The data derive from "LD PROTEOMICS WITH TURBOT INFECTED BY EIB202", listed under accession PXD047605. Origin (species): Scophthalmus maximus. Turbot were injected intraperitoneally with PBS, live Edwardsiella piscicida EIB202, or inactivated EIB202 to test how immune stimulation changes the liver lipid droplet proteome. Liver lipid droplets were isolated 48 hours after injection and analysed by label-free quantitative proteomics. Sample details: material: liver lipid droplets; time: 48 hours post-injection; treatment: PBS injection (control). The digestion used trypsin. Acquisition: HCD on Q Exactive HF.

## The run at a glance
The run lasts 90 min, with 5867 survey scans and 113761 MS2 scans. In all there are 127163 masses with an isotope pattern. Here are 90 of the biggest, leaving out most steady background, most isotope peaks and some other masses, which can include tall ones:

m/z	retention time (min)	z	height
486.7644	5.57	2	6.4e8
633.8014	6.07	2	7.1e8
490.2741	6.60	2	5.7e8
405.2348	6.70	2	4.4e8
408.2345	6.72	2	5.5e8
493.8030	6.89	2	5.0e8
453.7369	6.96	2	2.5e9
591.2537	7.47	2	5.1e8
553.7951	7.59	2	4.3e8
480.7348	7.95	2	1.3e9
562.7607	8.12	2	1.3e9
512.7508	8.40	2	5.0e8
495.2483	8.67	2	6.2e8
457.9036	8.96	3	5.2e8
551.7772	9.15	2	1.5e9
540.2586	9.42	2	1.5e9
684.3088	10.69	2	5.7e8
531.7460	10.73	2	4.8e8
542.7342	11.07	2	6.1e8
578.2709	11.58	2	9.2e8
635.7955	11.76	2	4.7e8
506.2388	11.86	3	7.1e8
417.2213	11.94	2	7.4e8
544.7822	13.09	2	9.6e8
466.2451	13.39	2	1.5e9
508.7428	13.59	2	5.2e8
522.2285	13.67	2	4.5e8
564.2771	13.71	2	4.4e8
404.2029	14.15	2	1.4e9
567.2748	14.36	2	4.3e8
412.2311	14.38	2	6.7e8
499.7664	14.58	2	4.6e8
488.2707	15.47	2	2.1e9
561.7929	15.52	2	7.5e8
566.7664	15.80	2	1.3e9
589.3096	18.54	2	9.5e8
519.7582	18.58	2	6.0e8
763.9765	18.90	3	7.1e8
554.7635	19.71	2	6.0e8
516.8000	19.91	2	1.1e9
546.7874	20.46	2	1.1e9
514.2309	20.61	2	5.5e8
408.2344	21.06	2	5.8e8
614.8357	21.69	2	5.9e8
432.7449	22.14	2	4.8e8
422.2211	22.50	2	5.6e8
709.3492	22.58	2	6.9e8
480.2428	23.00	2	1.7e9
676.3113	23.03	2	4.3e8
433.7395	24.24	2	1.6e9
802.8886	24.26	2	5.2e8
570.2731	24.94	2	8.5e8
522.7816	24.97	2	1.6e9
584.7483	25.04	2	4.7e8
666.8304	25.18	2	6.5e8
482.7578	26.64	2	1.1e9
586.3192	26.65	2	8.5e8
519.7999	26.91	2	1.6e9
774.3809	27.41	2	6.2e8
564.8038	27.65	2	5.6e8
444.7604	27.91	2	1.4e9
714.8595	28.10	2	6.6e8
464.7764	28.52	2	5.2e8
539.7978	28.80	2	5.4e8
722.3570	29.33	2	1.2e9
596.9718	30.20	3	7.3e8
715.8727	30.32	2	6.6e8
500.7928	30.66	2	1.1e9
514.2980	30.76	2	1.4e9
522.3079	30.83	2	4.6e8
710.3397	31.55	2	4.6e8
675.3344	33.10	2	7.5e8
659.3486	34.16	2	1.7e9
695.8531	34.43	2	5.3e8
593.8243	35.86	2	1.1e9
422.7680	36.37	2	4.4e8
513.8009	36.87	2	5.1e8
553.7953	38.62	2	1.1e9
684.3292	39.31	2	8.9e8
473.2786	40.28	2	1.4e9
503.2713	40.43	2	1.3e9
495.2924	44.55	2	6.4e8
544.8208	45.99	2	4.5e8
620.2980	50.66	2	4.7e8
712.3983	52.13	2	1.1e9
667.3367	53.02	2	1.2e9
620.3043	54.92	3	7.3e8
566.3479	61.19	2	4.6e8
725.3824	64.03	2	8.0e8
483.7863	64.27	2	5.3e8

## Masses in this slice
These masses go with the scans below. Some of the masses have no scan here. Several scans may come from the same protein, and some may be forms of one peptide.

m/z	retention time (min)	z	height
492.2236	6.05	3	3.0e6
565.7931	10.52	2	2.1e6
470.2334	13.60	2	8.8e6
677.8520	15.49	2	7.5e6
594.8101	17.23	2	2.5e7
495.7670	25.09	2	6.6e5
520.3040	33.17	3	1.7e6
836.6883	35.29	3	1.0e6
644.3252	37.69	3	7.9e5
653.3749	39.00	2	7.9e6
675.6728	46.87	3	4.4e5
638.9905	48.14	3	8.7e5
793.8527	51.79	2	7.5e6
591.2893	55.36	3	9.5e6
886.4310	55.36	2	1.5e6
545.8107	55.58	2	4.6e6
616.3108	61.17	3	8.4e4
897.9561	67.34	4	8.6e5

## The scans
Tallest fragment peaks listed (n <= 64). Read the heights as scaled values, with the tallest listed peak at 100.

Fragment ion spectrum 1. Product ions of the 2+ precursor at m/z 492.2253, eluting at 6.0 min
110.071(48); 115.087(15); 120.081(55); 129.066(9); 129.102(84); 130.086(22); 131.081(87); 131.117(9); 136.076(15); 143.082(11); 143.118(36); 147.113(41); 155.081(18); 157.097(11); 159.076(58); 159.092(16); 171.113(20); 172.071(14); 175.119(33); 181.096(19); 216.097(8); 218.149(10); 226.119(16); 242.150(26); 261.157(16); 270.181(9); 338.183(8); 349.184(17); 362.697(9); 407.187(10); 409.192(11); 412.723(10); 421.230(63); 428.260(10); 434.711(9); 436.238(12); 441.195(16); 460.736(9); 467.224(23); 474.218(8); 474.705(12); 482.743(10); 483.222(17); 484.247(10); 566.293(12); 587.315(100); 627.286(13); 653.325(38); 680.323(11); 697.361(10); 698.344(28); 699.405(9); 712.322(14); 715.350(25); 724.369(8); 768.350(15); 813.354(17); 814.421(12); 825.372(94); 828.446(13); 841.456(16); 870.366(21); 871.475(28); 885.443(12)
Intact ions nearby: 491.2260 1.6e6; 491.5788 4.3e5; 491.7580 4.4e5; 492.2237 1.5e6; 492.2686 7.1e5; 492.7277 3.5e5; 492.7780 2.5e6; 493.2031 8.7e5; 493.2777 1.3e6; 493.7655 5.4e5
Leading candidate: SAGDSVYER
Posterior probability: 0.95
Other contenders: none found
Interpreted peaks:
y7+	825.372
a2+	131.081
b2+	159.076
y5+	653.325
y1+	175.119
y3+	467.224
parent-H2O++	483.222
imm(Y)	136.076
y6+	768.350
y4+	566.293
b3+	216.097

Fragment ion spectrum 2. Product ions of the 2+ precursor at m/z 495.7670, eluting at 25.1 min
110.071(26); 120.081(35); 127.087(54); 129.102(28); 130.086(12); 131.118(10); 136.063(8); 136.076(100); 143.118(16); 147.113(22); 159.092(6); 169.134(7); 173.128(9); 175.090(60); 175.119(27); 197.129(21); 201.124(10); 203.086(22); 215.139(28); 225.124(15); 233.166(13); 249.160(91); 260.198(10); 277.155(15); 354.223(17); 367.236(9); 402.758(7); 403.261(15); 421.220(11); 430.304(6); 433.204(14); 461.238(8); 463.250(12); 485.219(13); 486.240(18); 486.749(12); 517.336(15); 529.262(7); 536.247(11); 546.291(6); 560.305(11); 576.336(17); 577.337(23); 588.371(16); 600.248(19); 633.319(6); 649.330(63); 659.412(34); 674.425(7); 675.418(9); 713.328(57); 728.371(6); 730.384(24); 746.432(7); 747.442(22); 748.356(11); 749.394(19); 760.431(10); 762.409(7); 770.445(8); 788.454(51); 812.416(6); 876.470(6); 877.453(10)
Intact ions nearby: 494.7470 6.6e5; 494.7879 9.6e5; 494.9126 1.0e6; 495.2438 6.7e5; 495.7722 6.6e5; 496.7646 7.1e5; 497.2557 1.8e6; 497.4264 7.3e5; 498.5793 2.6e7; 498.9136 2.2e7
Leading candidate: AMEAASGLLK
Posterior probability: 0.99
Other contenders: none found
Interpreted peaks:
a2+	175.090
b8-H2O+	713.328
y8+	788.454
y7+	659.412
y1-H2O+	129.102
b2+	203.086
y1+	147.113
b7-H2O+	600.248
y6+	588.371
y5+	517.336
y1-NH3+	130.086
y2+	260.198
y8-H2O+	770.445
y4+	430.304

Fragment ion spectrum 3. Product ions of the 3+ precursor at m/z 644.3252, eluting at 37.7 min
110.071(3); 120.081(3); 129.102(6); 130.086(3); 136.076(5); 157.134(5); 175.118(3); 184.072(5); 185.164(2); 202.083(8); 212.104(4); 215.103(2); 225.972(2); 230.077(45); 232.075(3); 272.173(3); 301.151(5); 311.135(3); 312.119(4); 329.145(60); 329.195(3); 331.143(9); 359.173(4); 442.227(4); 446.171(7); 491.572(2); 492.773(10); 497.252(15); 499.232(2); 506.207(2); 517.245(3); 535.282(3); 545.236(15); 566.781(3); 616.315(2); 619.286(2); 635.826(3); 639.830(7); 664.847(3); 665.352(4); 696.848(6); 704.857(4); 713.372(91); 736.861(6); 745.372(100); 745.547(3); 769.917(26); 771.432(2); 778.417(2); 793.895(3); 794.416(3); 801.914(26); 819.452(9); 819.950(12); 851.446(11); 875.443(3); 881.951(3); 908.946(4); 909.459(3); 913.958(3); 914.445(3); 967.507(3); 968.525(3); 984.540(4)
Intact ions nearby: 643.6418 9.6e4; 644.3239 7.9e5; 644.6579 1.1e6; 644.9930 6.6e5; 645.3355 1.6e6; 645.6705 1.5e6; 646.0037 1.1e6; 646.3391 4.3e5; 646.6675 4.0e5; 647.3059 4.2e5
Leading candidate: NDVLPNFM(ox)PAPQYRPR
Posterior probability: 0.99
Other contenders: none found
Interpreted peaks:
y12++	745.372
y12-CH4SO++	713.372
b3+	329.145
b2+	230.077
y13++	801.914
y13-CH4SO++	769.917
y14-CH4SO++ M+1	819.950
y14++	851.446
y8++	492.773
y14-CH4SO++	819.452
a2+	202.083
y10++	639.830
y11++	696.848
y12-NH3++	736.861
imm(Y)	136.076
a3+	301.151
y8+	984.540
internal PN	212.104
y11-CH4SO++ M+1	665.352
internal PNF	359.173
b3-NH3+	312.119
b4+	442.227
imm(F)	120.081
y2+	272.173
b3-H2O+	311.135
y11-CH4SO++	664.847
y8-NH3+	967.507
y1+	175.118
internal DV	215.103
internal PNFM(ox)	506.207

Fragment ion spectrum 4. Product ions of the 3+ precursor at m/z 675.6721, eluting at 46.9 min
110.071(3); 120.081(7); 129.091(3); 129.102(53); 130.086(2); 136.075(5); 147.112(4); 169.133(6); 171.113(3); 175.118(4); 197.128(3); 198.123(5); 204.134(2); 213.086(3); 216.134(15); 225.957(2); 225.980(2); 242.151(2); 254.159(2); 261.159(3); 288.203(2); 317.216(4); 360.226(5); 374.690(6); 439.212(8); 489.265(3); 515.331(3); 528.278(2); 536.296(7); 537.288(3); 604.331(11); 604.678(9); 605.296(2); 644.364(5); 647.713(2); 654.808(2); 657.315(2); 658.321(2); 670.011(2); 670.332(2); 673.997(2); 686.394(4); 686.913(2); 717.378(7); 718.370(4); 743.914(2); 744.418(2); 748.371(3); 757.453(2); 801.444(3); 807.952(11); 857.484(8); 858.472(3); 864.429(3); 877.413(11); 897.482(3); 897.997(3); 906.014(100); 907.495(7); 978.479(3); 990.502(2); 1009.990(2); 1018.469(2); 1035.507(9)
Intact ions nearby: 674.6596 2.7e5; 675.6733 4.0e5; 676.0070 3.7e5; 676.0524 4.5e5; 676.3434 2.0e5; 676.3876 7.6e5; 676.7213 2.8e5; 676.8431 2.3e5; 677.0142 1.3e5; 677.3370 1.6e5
Leading candidate: PRPANPDEIGNFIDDNLK
Posterior probability: 0.99
Other contenders: none found
Interpreted peaks:
y1-H2O+	129.102
b8+	877.413
y9+	1035.507
b8++	439.212
b5+	536.296
imm(F)	120.081
y6+	717.378
b7++	374.690
y1+	147.112
b7+	748.371
y7+	864.429
y4+	489.265
y8+	978.479
b2+	254.159
y9-NH3+	1018.469
b12++	654.808
b9+	990.502
y1-NH3+	130.086

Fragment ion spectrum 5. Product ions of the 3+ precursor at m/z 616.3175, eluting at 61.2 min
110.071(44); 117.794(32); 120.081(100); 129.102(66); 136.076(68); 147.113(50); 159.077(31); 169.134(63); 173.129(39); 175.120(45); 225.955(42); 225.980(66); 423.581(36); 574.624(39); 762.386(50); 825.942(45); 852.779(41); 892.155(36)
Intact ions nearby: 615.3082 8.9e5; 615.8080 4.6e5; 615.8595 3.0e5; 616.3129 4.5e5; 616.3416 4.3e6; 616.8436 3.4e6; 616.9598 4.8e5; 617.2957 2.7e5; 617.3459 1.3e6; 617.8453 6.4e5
Leading candidate: not identified

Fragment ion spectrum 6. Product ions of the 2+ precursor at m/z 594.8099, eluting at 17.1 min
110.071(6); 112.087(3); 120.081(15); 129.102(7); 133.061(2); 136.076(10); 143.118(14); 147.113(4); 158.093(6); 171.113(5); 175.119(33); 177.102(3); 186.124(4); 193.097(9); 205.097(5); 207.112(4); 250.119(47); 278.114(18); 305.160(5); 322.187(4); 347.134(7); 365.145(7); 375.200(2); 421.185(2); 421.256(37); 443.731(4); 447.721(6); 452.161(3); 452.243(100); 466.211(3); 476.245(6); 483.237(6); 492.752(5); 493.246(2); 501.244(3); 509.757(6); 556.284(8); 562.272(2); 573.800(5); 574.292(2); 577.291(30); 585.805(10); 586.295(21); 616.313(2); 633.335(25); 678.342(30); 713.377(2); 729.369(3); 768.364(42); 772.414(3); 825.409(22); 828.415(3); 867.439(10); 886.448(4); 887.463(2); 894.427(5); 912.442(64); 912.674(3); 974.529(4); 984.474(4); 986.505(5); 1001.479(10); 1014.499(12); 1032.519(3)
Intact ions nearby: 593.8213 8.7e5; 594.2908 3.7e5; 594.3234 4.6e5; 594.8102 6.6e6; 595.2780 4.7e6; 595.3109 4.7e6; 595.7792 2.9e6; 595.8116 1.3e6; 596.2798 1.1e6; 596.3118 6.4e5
Leading candidate: GLDNRPDVFR
Posterior probability: 0.99
Other contenders: none found
Interpreted peaks:
y7++	452.243
b7+	768.364
y3+	421.256
y1+	175.119
y5+	633.335
parent-NH3++	586.295
imm(F)	120.081
a2+	143.118
b9+	1014.499
y8-NH3+	1001.479
b8+	867.439
parent-H2O++	585.805
b5+	556.284
y8++	509.757
y1-NH3+	158.093
y2-NH3+	305.160
b2+	171.113
a9+	986.505
y2+	322.187
y7-NH3+	886.448
y7-NH3++	443.731
imm(R-NH3)	112.087
y8-NH3++	501.244
y6-NH3+	772.414
y5-NH3+	616.313

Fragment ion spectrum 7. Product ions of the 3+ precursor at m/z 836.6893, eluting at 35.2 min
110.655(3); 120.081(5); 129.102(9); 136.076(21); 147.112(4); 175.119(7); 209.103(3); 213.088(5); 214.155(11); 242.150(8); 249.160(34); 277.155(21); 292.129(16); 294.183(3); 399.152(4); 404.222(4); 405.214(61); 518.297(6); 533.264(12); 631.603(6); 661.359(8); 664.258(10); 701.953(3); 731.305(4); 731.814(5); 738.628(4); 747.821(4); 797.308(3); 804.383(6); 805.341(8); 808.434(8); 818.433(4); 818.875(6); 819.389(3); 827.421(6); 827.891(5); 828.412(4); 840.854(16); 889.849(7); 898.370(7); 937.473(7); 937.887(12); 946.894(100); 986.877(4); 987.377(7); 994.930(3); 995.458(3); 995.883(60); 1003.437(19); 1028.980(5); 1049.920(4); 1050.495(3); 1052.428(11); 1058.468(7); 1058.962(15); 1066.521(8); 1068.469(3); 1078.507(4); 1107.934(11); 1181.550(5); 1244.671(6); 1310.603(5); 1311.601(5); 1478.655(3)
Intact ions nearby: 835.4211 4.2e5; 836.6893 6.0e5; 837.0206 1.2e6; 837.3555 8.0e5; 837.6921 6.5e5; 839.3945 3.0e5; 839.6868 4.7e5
Leading candidate: unknown

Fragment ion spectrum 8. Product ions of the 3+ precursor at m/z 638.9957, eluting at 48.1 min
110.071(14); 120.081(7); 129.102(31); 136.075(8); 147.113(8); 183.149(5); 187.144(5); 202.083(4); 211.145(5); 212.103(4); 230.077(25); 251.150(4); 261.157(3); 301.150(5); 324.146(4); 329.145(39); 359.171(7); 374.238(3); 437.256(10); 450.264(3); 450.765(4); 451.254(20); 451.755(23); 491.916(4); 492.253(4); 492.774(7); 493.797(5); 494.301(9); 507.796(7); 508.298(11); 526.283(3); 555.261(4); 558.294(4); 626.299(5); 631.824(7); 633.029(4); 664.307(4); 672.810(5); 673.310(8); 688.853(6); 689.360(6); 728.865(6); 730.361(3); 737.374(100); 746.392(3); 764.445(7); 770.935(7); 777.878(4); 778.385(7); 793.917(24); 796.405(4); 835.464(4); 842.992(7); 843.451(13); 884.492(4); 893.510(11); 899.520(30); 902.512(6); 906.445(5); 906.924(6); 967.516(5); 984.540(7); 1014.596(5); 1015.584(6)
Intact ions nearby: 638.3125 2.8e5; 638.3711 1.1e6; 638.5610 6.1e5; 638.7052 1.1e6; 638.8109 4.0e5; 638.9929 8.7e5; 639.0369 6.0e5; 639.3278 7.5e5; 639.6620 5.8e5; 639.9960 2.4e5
Against scan 3, the neutral mass is about 15.99 Da lighter. Shared peaks include that scan's b2+, b3+, y8+ and y8++. Moved by the same mass, divided by the ion's charge: scan 3's y10++ to 631.824, y11++ to 688.853, y12++ to 737.374, y13++ to 793.917, y14++ to 843.451.
Leading candidate: NDVLPNFMPAPQYRPR
Posterior probability: 0.90
Other contenders: none found
Interpreted peaks:
y12++	737.374
b3+	329.145
b2+	230.077
y13++	793.917
y14++	843.451
imm(Y)	136.075
imm(F)	120.081
y10++	631.824
y8++	492.774
y8+	984.540
internal PNF	359.171
y11++ M+1	689.360
y11++	688.853
y12-NH3++	728.865
y8-NH3+	967.516
a3+	301.150
internal LP	211.145
internal LP-CO	183.149
y9++	558.294
internal PN	212.103
a2+	202.083

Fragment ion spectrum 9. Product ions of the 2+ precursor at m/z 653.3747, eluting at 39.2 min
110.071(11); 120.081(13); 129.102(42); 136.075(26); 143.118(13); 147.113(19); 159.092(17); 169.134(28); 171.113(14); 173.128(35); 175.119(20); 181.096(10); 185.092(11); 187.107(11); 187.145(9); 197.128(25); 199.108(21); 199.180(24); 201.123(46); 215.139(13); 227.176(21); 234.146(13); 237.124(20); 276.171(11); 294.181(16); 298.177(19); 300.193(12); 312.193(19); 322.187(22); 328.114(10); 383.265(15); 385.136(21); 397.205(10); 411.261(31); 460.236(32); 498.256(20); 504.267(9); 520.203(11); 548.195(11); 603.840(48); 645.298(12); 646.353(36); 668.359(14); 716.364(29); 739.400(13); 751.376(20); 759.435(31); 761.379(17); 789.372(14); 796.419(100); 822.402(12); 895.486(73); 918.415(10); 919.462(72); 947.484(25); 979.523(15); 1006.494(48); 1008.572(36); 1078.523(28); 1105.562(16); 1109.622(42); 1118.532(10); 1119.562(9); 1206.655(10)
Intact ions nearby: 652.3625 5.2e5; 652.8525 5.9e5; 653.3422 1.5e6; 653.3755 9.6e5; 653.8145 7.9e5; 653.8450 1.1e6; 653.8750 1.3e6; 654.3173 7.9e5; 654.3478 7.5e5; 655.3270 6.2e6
Leading candidate: VPTLVGAAVTYSK
Posterior probability: 0.99
Other contenders: none found
Interpreted peaks:
y8+	796.419
y9+	895.486
y12++	603.840
y1-H2O+	129.102
y11+	1109.622
y10+	1008.572
b4+	411.261
a2+	169.134
imm(Y)	136.075
b2+	197.128
y4+	498.256
internal PTL	312.193
y1+	147.113
b3+	298.177
internal PTL-H2O	294.181
a4+	383.265
y6+	668.359
y7+	739.400
y2+	234.146
y3+	397.205

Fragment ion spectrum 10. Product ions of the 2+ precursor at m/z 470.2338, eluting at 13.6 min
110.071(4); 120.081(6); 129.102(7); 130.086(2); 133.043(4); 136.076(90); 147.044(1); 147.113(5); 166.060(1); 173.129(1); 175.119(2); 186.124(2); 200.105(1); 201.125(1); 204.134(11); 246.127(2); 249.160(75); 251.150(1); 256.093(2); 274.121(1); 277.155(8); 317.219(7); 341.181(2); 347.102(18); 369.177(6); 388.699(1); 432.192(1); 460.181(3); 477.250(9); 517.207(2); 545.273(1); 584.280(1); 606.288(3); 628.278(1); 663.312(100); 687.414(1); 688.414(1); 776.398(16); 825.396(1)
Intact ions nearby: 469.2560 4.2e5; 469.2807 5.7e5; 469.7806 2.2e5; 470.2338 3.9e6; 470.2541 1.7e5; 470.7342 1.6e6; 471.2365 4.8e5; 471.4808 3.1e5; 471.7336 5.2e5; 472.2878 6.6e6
Leading candidate: YIGEC(cam)IGK
Posterior probability: 0.99
Other contenders: none found
Interpreted peaks:
y6+	663.312
imm(Y)	136.076
a2+	249.160
internal GEC(cam)	347.102
y7+	776.398
y2+	204.134
y4+	477.250
b2+	277.155
y1-H2O+	129.102
y3+	317.219
y1+	147.113
imm(C(cam))	133.043
y5+	606.288
y1-NH3+	130.086
y2-H2O+	186.124
internal C(cam)I-CO	246.127
internal C(cam)I	274.121
y7++	388.699

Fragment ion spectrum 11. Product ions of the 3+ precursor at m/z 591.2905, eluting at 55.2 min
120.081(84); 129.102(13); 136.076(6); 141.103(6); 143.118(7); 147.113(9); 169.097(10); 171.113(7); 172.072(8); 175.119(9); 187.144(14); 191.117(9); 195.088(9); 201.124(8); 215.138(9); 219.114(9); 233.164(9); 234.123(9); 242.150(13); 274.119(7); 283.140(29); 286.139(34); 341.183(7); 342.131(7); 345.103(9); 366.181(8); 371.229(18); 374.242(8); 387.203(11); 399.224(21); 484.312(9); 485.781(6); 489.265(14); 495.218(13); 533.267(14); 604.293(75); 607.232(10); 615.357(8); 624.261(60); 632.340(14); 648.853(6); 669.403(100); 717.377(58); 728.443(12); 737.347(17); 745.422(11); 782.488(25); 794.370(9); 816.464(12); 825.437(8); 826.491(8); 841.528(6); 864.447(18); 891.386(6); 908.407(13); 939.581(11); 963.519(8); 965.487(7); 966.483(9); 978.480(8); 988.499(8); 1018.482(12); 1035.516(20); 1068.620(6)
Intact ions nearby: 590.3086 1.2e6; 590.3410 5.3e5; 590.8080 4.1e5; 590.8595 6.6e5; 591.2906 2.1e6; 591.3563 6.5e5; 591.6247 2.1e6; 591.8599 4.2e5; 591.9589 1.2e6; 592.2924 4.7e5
Against scan 4, the neutral mass is about 253.14 Da lighter. Recurring here: scan 4's y1+, y4+, y6+, y7+, y8+ and y9+. Moved by the same mass: scan 4's b7+ to 495.218 (b5+ here), b8+ to 624.261 (b6+ here), b9+ to 737.347 (b7+ here).
Leading candidate: PANPDEIGNFIDDNLK
Posterior probability: 0.99
Other contenders: none found
Interpreted peaks:
imm(F)	120.081
y5+	604.293
b6+	624.261
y6+	717.377
b3+	283.140
y9+	1035.516
y7+	864.447
b7+	737.347
y4+	489.265
b5+	495.218
y1-H2O+	129.102
b9+	908.407
y9-NH3+	1018.482
b6-NH3+	607.232
b2+	169.097
b8+	794.370
y1+	147.113
internal DDN	345.103
internal GN	172.072
y3+	374.242
y8+	978.480
internal PDE	342.131
internal IG	171.113
internal IG-CO	143.118
b9-NH3+	891.386
a2+	141.103

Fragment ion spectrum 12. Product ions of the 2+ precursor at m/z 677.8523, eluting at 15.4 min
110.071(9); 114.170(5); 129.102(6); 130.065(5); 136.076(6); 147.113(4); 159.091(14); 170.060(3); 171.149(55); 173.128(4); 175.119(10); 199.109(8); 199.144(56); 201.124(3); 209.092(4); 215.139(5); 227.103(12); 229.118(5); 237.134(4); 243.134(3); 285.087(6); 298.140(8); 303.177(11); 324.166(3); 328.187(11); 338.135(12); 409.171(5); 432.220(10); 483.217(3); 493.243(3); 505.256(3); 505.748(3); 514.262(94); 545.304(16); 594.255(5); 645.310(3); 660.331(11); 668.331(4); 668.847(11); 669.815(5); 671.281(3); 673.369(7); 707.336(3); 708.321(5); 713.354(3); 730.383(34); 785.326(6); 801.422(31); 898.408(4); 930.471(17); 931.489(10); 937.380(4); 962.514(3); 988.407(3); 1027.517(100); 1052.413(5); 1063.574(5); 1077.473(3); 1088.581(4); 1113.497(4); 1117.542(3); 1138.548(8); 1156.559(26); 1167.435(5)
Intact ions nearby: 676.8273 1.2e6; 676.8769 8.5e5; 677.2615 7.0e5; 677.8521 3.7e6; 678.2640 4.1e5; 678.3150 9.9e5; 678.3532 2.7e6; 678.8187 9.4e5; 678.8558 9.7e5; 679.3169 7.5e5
Leading candidate: VVEPEAGQLEQR
Posterior probability: 0.99
Other contenders: none found
Interpreted peaks:
y9+	1027.517
y9++	514.262
b2+	199.144
a2+	171.149
y6+	730.383
y7+	801.422
y10+	1156.559
y8+	930.471
y4+	545.304
internal EP	227.103
b3+	328.187
parent-H2O++	668.847
y2+	303.177
y1+	175.119
y3+	432.220
internal EP-CO	199.109
y10-H2O+	1138.548
internal PEA	298.140
y5+	673.369
internal VE	229.118
internal EP-H2O	209.092
internal VE-CO	201.124
y9-H2O++	505.256
internal PEAGQ	483.217
y9-NH3++	505.748
y6-NH3+	713.354
Likely also present: LENTLNYGM(ox)ER, 2+, precursor 678.31. Ions: b2+ 243.134, y5+ 671.281, y6+ 785.326, y7+ 898.408, y9+ 1113.497

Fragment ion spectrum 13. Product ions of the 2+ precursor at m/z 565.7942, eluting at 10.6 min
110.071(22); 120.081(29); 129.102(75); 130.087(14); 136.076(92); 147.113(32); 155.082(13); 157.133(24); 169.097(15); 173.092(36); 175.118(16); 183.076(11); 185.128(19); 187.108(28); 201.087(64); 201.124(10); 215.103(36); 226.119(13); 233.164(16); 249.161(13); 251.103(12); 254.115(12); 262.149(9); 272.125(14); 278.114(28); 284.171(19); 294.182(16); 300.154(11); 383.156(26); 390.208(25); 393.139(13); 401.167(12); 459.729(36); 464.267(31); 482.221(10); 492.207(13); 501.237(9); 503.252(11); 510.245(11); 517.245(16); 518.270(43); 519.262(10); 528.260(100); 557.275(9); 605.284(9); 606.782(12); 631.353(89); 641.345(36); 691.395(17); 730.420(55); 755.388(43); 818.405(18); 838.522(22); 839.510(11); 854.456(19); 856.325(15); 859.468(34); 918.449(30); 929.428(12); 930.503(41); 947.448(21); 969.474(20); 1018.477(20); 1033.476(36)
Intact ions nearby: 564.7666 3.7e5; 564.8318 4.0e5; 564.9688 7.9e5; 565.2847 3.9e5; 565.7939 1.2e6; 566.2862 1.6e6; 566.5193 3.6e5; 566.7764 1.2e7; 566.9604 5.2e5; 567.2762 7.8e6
Leading candidate: EAAEVLQTNR
Posterior probability: 0.99
Other contenders: none found
Interpreted peaks:
y5+	631.353
b2+	201.087
y6+	730.420
y4+	518.270
y8+	930.503
a2+	173.092
y7+	859.468
b4-H2O+	383.156
y3+	390.208
y1+	175.118
b3+	272.125
b3-H2O+	254.115
b4+	401.167
b2-H2O+	183.076
internal AEV	300.154
b5-H2O+	482.221
y4-NH3+	501.237
parent-NH3++	557.275
Likely also present: VDYNLPM(ox)HK, 2+, precursor 566.78. Ions: y1+ 147.113, b2+ 215.103, y2+ 284.171, b4+ 492.207, y4+ 528.260, y5+ 641.345, y6+ 755.388, y7+ 918.449, y8+ 1033.476

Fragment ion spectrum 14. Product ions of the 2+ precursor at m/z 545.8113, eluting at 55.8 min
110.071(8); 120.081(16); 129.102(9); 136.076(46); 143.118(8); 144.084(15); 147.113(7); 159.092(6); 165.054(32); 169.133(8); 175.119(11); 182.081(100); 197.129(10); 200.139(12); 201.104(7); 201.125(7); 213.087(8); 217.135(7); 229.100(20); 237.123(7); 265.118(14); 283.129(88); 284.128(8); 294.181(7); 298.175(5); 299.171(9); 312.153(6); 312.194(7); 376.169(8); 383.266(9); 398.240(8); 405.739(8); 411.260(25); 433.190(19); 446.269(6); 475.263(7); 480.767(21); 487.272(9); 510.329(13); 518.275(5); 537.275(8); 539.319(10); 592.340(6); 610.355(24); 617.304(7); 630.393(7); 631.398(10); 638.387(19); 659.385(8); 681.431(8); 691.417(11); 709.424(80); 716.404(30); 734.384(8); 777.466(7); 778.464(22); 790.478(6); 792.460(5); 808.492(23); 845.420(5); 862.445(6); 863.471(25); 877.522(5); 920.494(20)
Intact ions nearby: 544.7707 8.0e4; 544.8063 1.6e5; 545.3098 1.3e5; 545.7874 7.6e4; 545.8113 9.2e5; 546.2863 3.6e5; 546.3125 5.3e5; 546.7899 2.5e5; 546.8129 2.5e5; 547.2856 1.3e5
Relative to scan 9, the neutral mass is about 215.13 Da lighter. Recurring here: that scan's b2+, b3+ and b4+. Shifted by that mass: that scan's y3+ to 182.081 (y1+ here), y4+ to 283.129 (y2+ here).
Leading candidate: VPTLVGAAVTY
Posterior probability: 0.99
Other contenders: none found
Interpreted peaks:
y1+	182.081
y2+	283.129
b8+	709.424
imm(Y)	136.076
b4+	411.260
b9+	808.492
b7+	638.387
y2-H2O+	265.118
b5+	510.329
b8-H2O+	691.417
internal PTLVGA	539.319
b2+	197.129
internal VGAA	299.171
a4+	383.266
a8+	681.431
a2+	169.133
internal PTL	312.194
internal PTL-H2O	294.181
internal VT	201.125
b9-H2O+	790.478
b3+	298.175

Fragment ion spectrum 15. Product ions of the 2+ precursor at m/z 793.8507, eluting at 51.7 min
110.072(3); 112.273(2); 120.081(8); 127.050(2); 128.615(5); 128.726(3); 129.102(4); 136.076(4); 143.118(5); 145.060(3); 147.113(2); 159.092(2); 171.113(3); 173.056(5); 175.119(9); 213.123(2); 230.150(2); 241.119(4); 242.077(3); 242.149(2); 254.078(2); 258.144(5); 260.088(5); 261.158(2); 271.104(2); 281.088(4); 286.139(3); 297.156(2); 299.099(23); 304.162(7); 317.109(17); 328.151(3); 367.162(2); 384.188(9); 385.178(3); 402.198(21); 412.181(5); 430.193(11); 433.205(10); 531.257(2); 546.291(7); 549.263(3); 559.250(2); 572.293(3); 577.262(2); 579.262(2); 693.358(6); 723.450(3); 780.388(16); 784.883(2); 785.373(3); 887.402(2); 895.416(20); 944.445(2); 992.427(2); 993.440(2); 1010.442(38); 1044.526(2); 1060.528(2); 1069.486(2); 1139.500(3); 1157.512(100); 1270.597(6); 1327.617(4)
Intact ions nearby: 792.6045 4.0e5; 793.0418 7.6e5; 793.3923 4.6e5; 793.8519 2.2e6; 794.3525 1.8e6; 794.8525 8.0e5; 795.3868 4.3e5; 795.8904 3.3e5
Leading candidate: GDSGIFDDSFIEER
Posterior probability: 0.99
Other contenders: none found
Interpreted peaks:
y9+	1157.512
y8+	1010.442
b4-H2O+	299.099
a5+	402.198
y7+	895.416
b4+	317.109
y6+	780.388
b5+	430.193
y3+	433.205
y1+	175.119
imm(F)	120.081
y2+	304.162
y4+	546.291
y5+	693.358
y10+	1270.597
internal SGI	258.144
internal GI-CO	143.118
b2+	173.056
b3+	260.088
b5-H2O+	412.181
y11+	1327.617
b3-H2O+	242.077
y9-H2O+	1139.500
internal GI	171.113
a2+	145.060
y9++	579.262
b6+	577.262
b6-H2O+	559.250
internal IF	261.158
y8-H2O+	992.427

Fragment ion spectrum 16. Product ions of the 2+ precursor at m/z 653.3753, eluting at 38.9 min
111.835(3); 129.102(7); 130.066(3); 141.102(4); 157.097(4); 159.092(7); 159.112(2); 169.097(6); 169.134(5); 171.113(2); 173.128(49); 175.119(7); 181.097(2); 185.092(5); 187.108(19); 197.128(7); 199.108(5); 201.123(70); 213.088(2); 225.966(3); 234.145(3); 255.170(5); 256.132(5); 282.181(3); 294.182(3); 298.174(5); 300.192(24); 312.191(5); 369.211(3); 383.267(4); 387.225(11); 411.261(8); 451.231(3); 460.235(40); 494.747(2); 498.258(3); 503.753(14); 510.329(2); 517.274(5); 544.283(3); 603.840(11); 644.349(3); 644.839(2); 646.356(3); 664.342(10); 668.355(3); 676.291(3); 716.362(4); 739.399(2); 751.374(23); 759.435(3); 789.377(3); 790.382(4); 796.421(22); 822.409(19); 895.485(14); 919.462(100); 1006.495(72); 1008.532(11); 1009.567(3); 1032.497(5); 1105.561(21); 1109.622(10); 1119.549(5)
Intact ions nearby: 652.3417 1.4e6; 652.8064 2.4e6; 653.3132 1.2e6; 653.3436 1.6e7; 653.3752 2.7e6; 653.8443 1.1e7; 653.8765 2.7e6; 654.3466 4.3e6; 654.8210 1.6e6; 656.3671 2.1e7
The same precursor as scan 9 and at about the same time. The peaks in common include scan 9's y2+, y4+, y6+, y7+, y8+, y9+, y11+ and y12++.
Leading candidate: VPTLVGAAVTYSK
Posterior probability: 0.90
Other contenders: none found
Interpreted peaks:
y8+	796.421
y9+	895.485
y12++	603.840
y11+	1109.622
b4+	411.261
y1-H2O+	129.102
b2+	197.128
b3+	298.174
a2+	169.134
a4+	383.267
y4+	498.258
y6+	668.355
y2+	234.145
y7+	739.399
b5+	510.329

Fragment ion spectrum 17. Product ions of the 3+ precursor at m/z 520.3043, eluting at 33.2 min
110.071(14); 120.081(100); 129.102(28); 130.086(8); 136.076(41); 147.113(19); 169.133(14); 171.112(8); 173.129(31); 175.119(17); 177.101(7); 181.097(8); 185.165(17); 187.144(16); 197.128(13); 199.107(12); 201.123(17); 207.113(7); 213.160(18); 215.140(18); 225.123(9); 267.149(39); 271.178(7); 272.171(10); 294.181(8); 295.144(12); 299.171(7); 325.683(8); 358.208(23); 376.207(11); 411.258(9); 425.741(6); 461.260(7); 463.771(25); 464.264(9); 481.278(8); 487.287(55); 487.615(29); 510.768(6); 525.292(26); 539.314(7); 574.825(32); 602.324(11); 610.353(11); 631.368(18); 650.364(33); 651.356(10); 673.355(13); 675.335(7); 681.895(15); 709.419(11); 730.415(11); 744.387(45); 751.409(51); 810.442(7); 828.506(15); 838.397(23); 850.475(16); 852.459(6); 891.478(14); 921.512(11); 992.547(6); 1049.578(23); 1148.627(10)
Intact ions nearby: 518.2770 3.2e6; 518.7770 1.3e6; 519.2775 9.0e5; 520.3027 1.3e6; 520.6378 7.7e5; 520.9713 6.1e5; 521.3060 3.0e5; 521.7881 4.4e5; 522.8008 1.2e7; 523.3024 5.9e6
Compared with scan 16, the neutral mass is about 253.16 Da heavier. Recurring here: that scan's b2+ and b4+. Moved by the same mass: that scan's y4+ to 751.409 (y6+ here), y6+ to 921.512 (y8+ here), y7+ to 992.547 (y9+ here), y8+ to 1049.578 (y10+ here), y9+ to 1148.627 (y11+ here).
Leading candidate: VPTLVGAAVTYSKPR
Posterior probability: 0.99
Other contenders: none found
Interpreted peaks:
y6+	751.409
imm(Y)	136.076
y5+	650.364
y11++	574.825
y10++	525.292
y10+	1049.578
y12++	631.368
y1+	175.119
y7+	850.475
y13++	681.895
a2+	169.133
b2+	197.128
y14++	730.415
b8+	709.419
y6++	376.207
y8+	921.512
y2+	272.171
y11+	1148.627
b4+	411.258
y5++	325.683
internal PTLVGA	539.314
internal VGAA	299.171
y8++	461.260
y7++	425.741
y9+	992.547

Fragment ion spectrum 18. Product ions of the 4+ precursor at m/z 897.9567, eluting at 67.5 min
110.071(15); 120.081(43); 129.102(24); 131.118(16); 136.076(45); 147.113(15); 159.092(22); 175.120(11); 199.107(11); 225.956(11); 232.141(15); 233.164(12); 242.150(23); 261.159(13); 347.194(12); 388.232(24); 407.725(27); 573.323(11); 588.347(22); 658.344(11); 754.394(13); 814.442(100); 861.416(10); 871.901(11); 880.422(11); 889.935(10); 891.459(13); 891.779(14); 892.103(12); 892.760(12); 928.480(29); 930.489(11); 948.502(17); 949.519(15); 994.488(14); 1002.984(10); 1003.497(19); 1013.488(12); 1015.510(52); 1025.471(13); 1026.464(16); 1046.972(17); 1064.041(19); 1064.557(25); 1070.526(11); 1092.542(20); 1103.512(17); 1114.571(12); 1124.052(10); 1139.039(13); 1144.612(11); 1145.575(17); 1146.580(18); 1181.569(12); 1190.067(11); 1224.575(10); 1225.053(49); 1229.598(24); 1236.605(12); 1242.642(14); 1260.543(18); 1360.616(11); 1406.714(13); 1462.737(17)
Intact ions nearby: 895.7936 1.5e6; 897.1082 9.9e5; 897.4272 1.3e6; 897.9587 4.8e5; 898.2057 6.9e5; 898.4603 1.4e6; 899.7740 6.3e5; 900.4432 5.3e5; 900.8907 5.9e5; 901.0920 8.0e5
Leading candidate: LFTKPQNLNDAYGPPSNFLEIDVSNPETVGVGR
Posterior probability: 0.90
Other contenders: none found
Interpreted peaks:
y8+	814.442
y10+	1015.510
imm(Y)	136.076
imm(F)	120.081
y9+	928.480
y8++	407.725
y4+	388.232
y12+	1229.598
y6+	588.347
y21++	1092.542
y20++	1064.041
b13+	1462.737
y2+	232.141
b11+	1242.642
b18-NH3++	994.488
b2+	261.159
y11+	1114.571
a2+	233.164
y1+	175.120
b18++	1002.984
b20++	1124.052

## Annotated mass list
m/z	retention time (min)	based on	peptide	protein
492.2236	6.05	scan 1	SAGDSVYER	MICOS complex subunit (A0A8D3AAH5)
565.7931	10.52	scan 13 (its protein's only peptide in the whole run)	EAAEVLQTNR	ube2m (rests on one peptide)
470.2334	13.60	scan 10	YIGEC(cam)IGK	Putative outer dense fiber protein 2-like (A0A2U9BJE9)
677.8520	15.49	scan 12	VVEPEAGQLEQR	MICOS complex subunit (A0A8D3AAH5)
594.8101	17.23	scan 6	GLDNRPDVFR	Cadherin-1 (A0A2U9CEH8)
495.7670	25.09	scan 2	AMEAASGLLK	Putative outer dense fiber protein 2-like (A0A2U9BJE9)
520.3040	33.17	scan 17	VPTLVGAAVTYSKPR	Putative outer dense fiber protein 2-like (A0A2U9BJE9)
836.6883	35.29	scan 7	not assigned	-
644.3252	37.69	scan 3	NDVLPNFM(ox)PAPQYRPR	Cadherin-1 (A0A2U9CEH8)
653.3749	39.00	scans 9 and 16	VPTLVGAAVTYSK	Putative outer dense fiber protein 2-like (A0A2U9BJE9)
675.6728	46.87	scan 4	PRPANPDEIGNFIDDNLK	Cadherin-1 (A0A2U9CEH8)
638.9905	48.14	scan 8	NDVLPNFMPAPQYRPR	Cadherin-1 (A0A2U9CEH8)
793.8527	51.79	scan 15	GDSGIFDDSFIEER	SNX3
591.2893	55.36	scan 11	PANPDEIGNFIDDNLK	Cadherin-1 (A0A2U9CEH8)
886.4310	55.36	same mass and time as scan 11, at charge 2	PANPDEIGNFIDDNLK	Cadherin-1 (A0A2U9CEH8)
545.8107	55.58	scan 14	VPTLVGAAVTY	Putative outer dense fiber protein 2-like (A0A2U9BJE9)
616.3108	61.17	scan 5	not assigned	-
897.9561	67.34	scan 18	LFTKPQNLNDAYGPPSNFLEIDVSNPETVGVGR	SNX3

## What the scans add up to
- Scans 1 and 12: 2 peptides of MICOS complex subunit (A0A8D3AAH5). These scans cover residues 56-67 and 165-173 of its 204 residues.
- Scans 2, 9, 10, 14, 16 and 17: 5 peptides of Putative outer dense fiber protein 2-like (SMAX5B_006083, A0A2U9BJE9). These scans cover residues 12-26, 49-58 and 88-95 of its 753 residues.
- Scans 3, 4, 6, 8 and 11: 4 peptides of Cadherin-1 (LOC118283500, A0A2U9CEH8). These scans cover residues 890-931 of its 999 residues.
- Scans 15 and 18: 2 peptides of Sorting nexin 3 (SNX3, A0A2U9CTX4). These scans cover residues 11-43 and 105-118 of its 162 residues.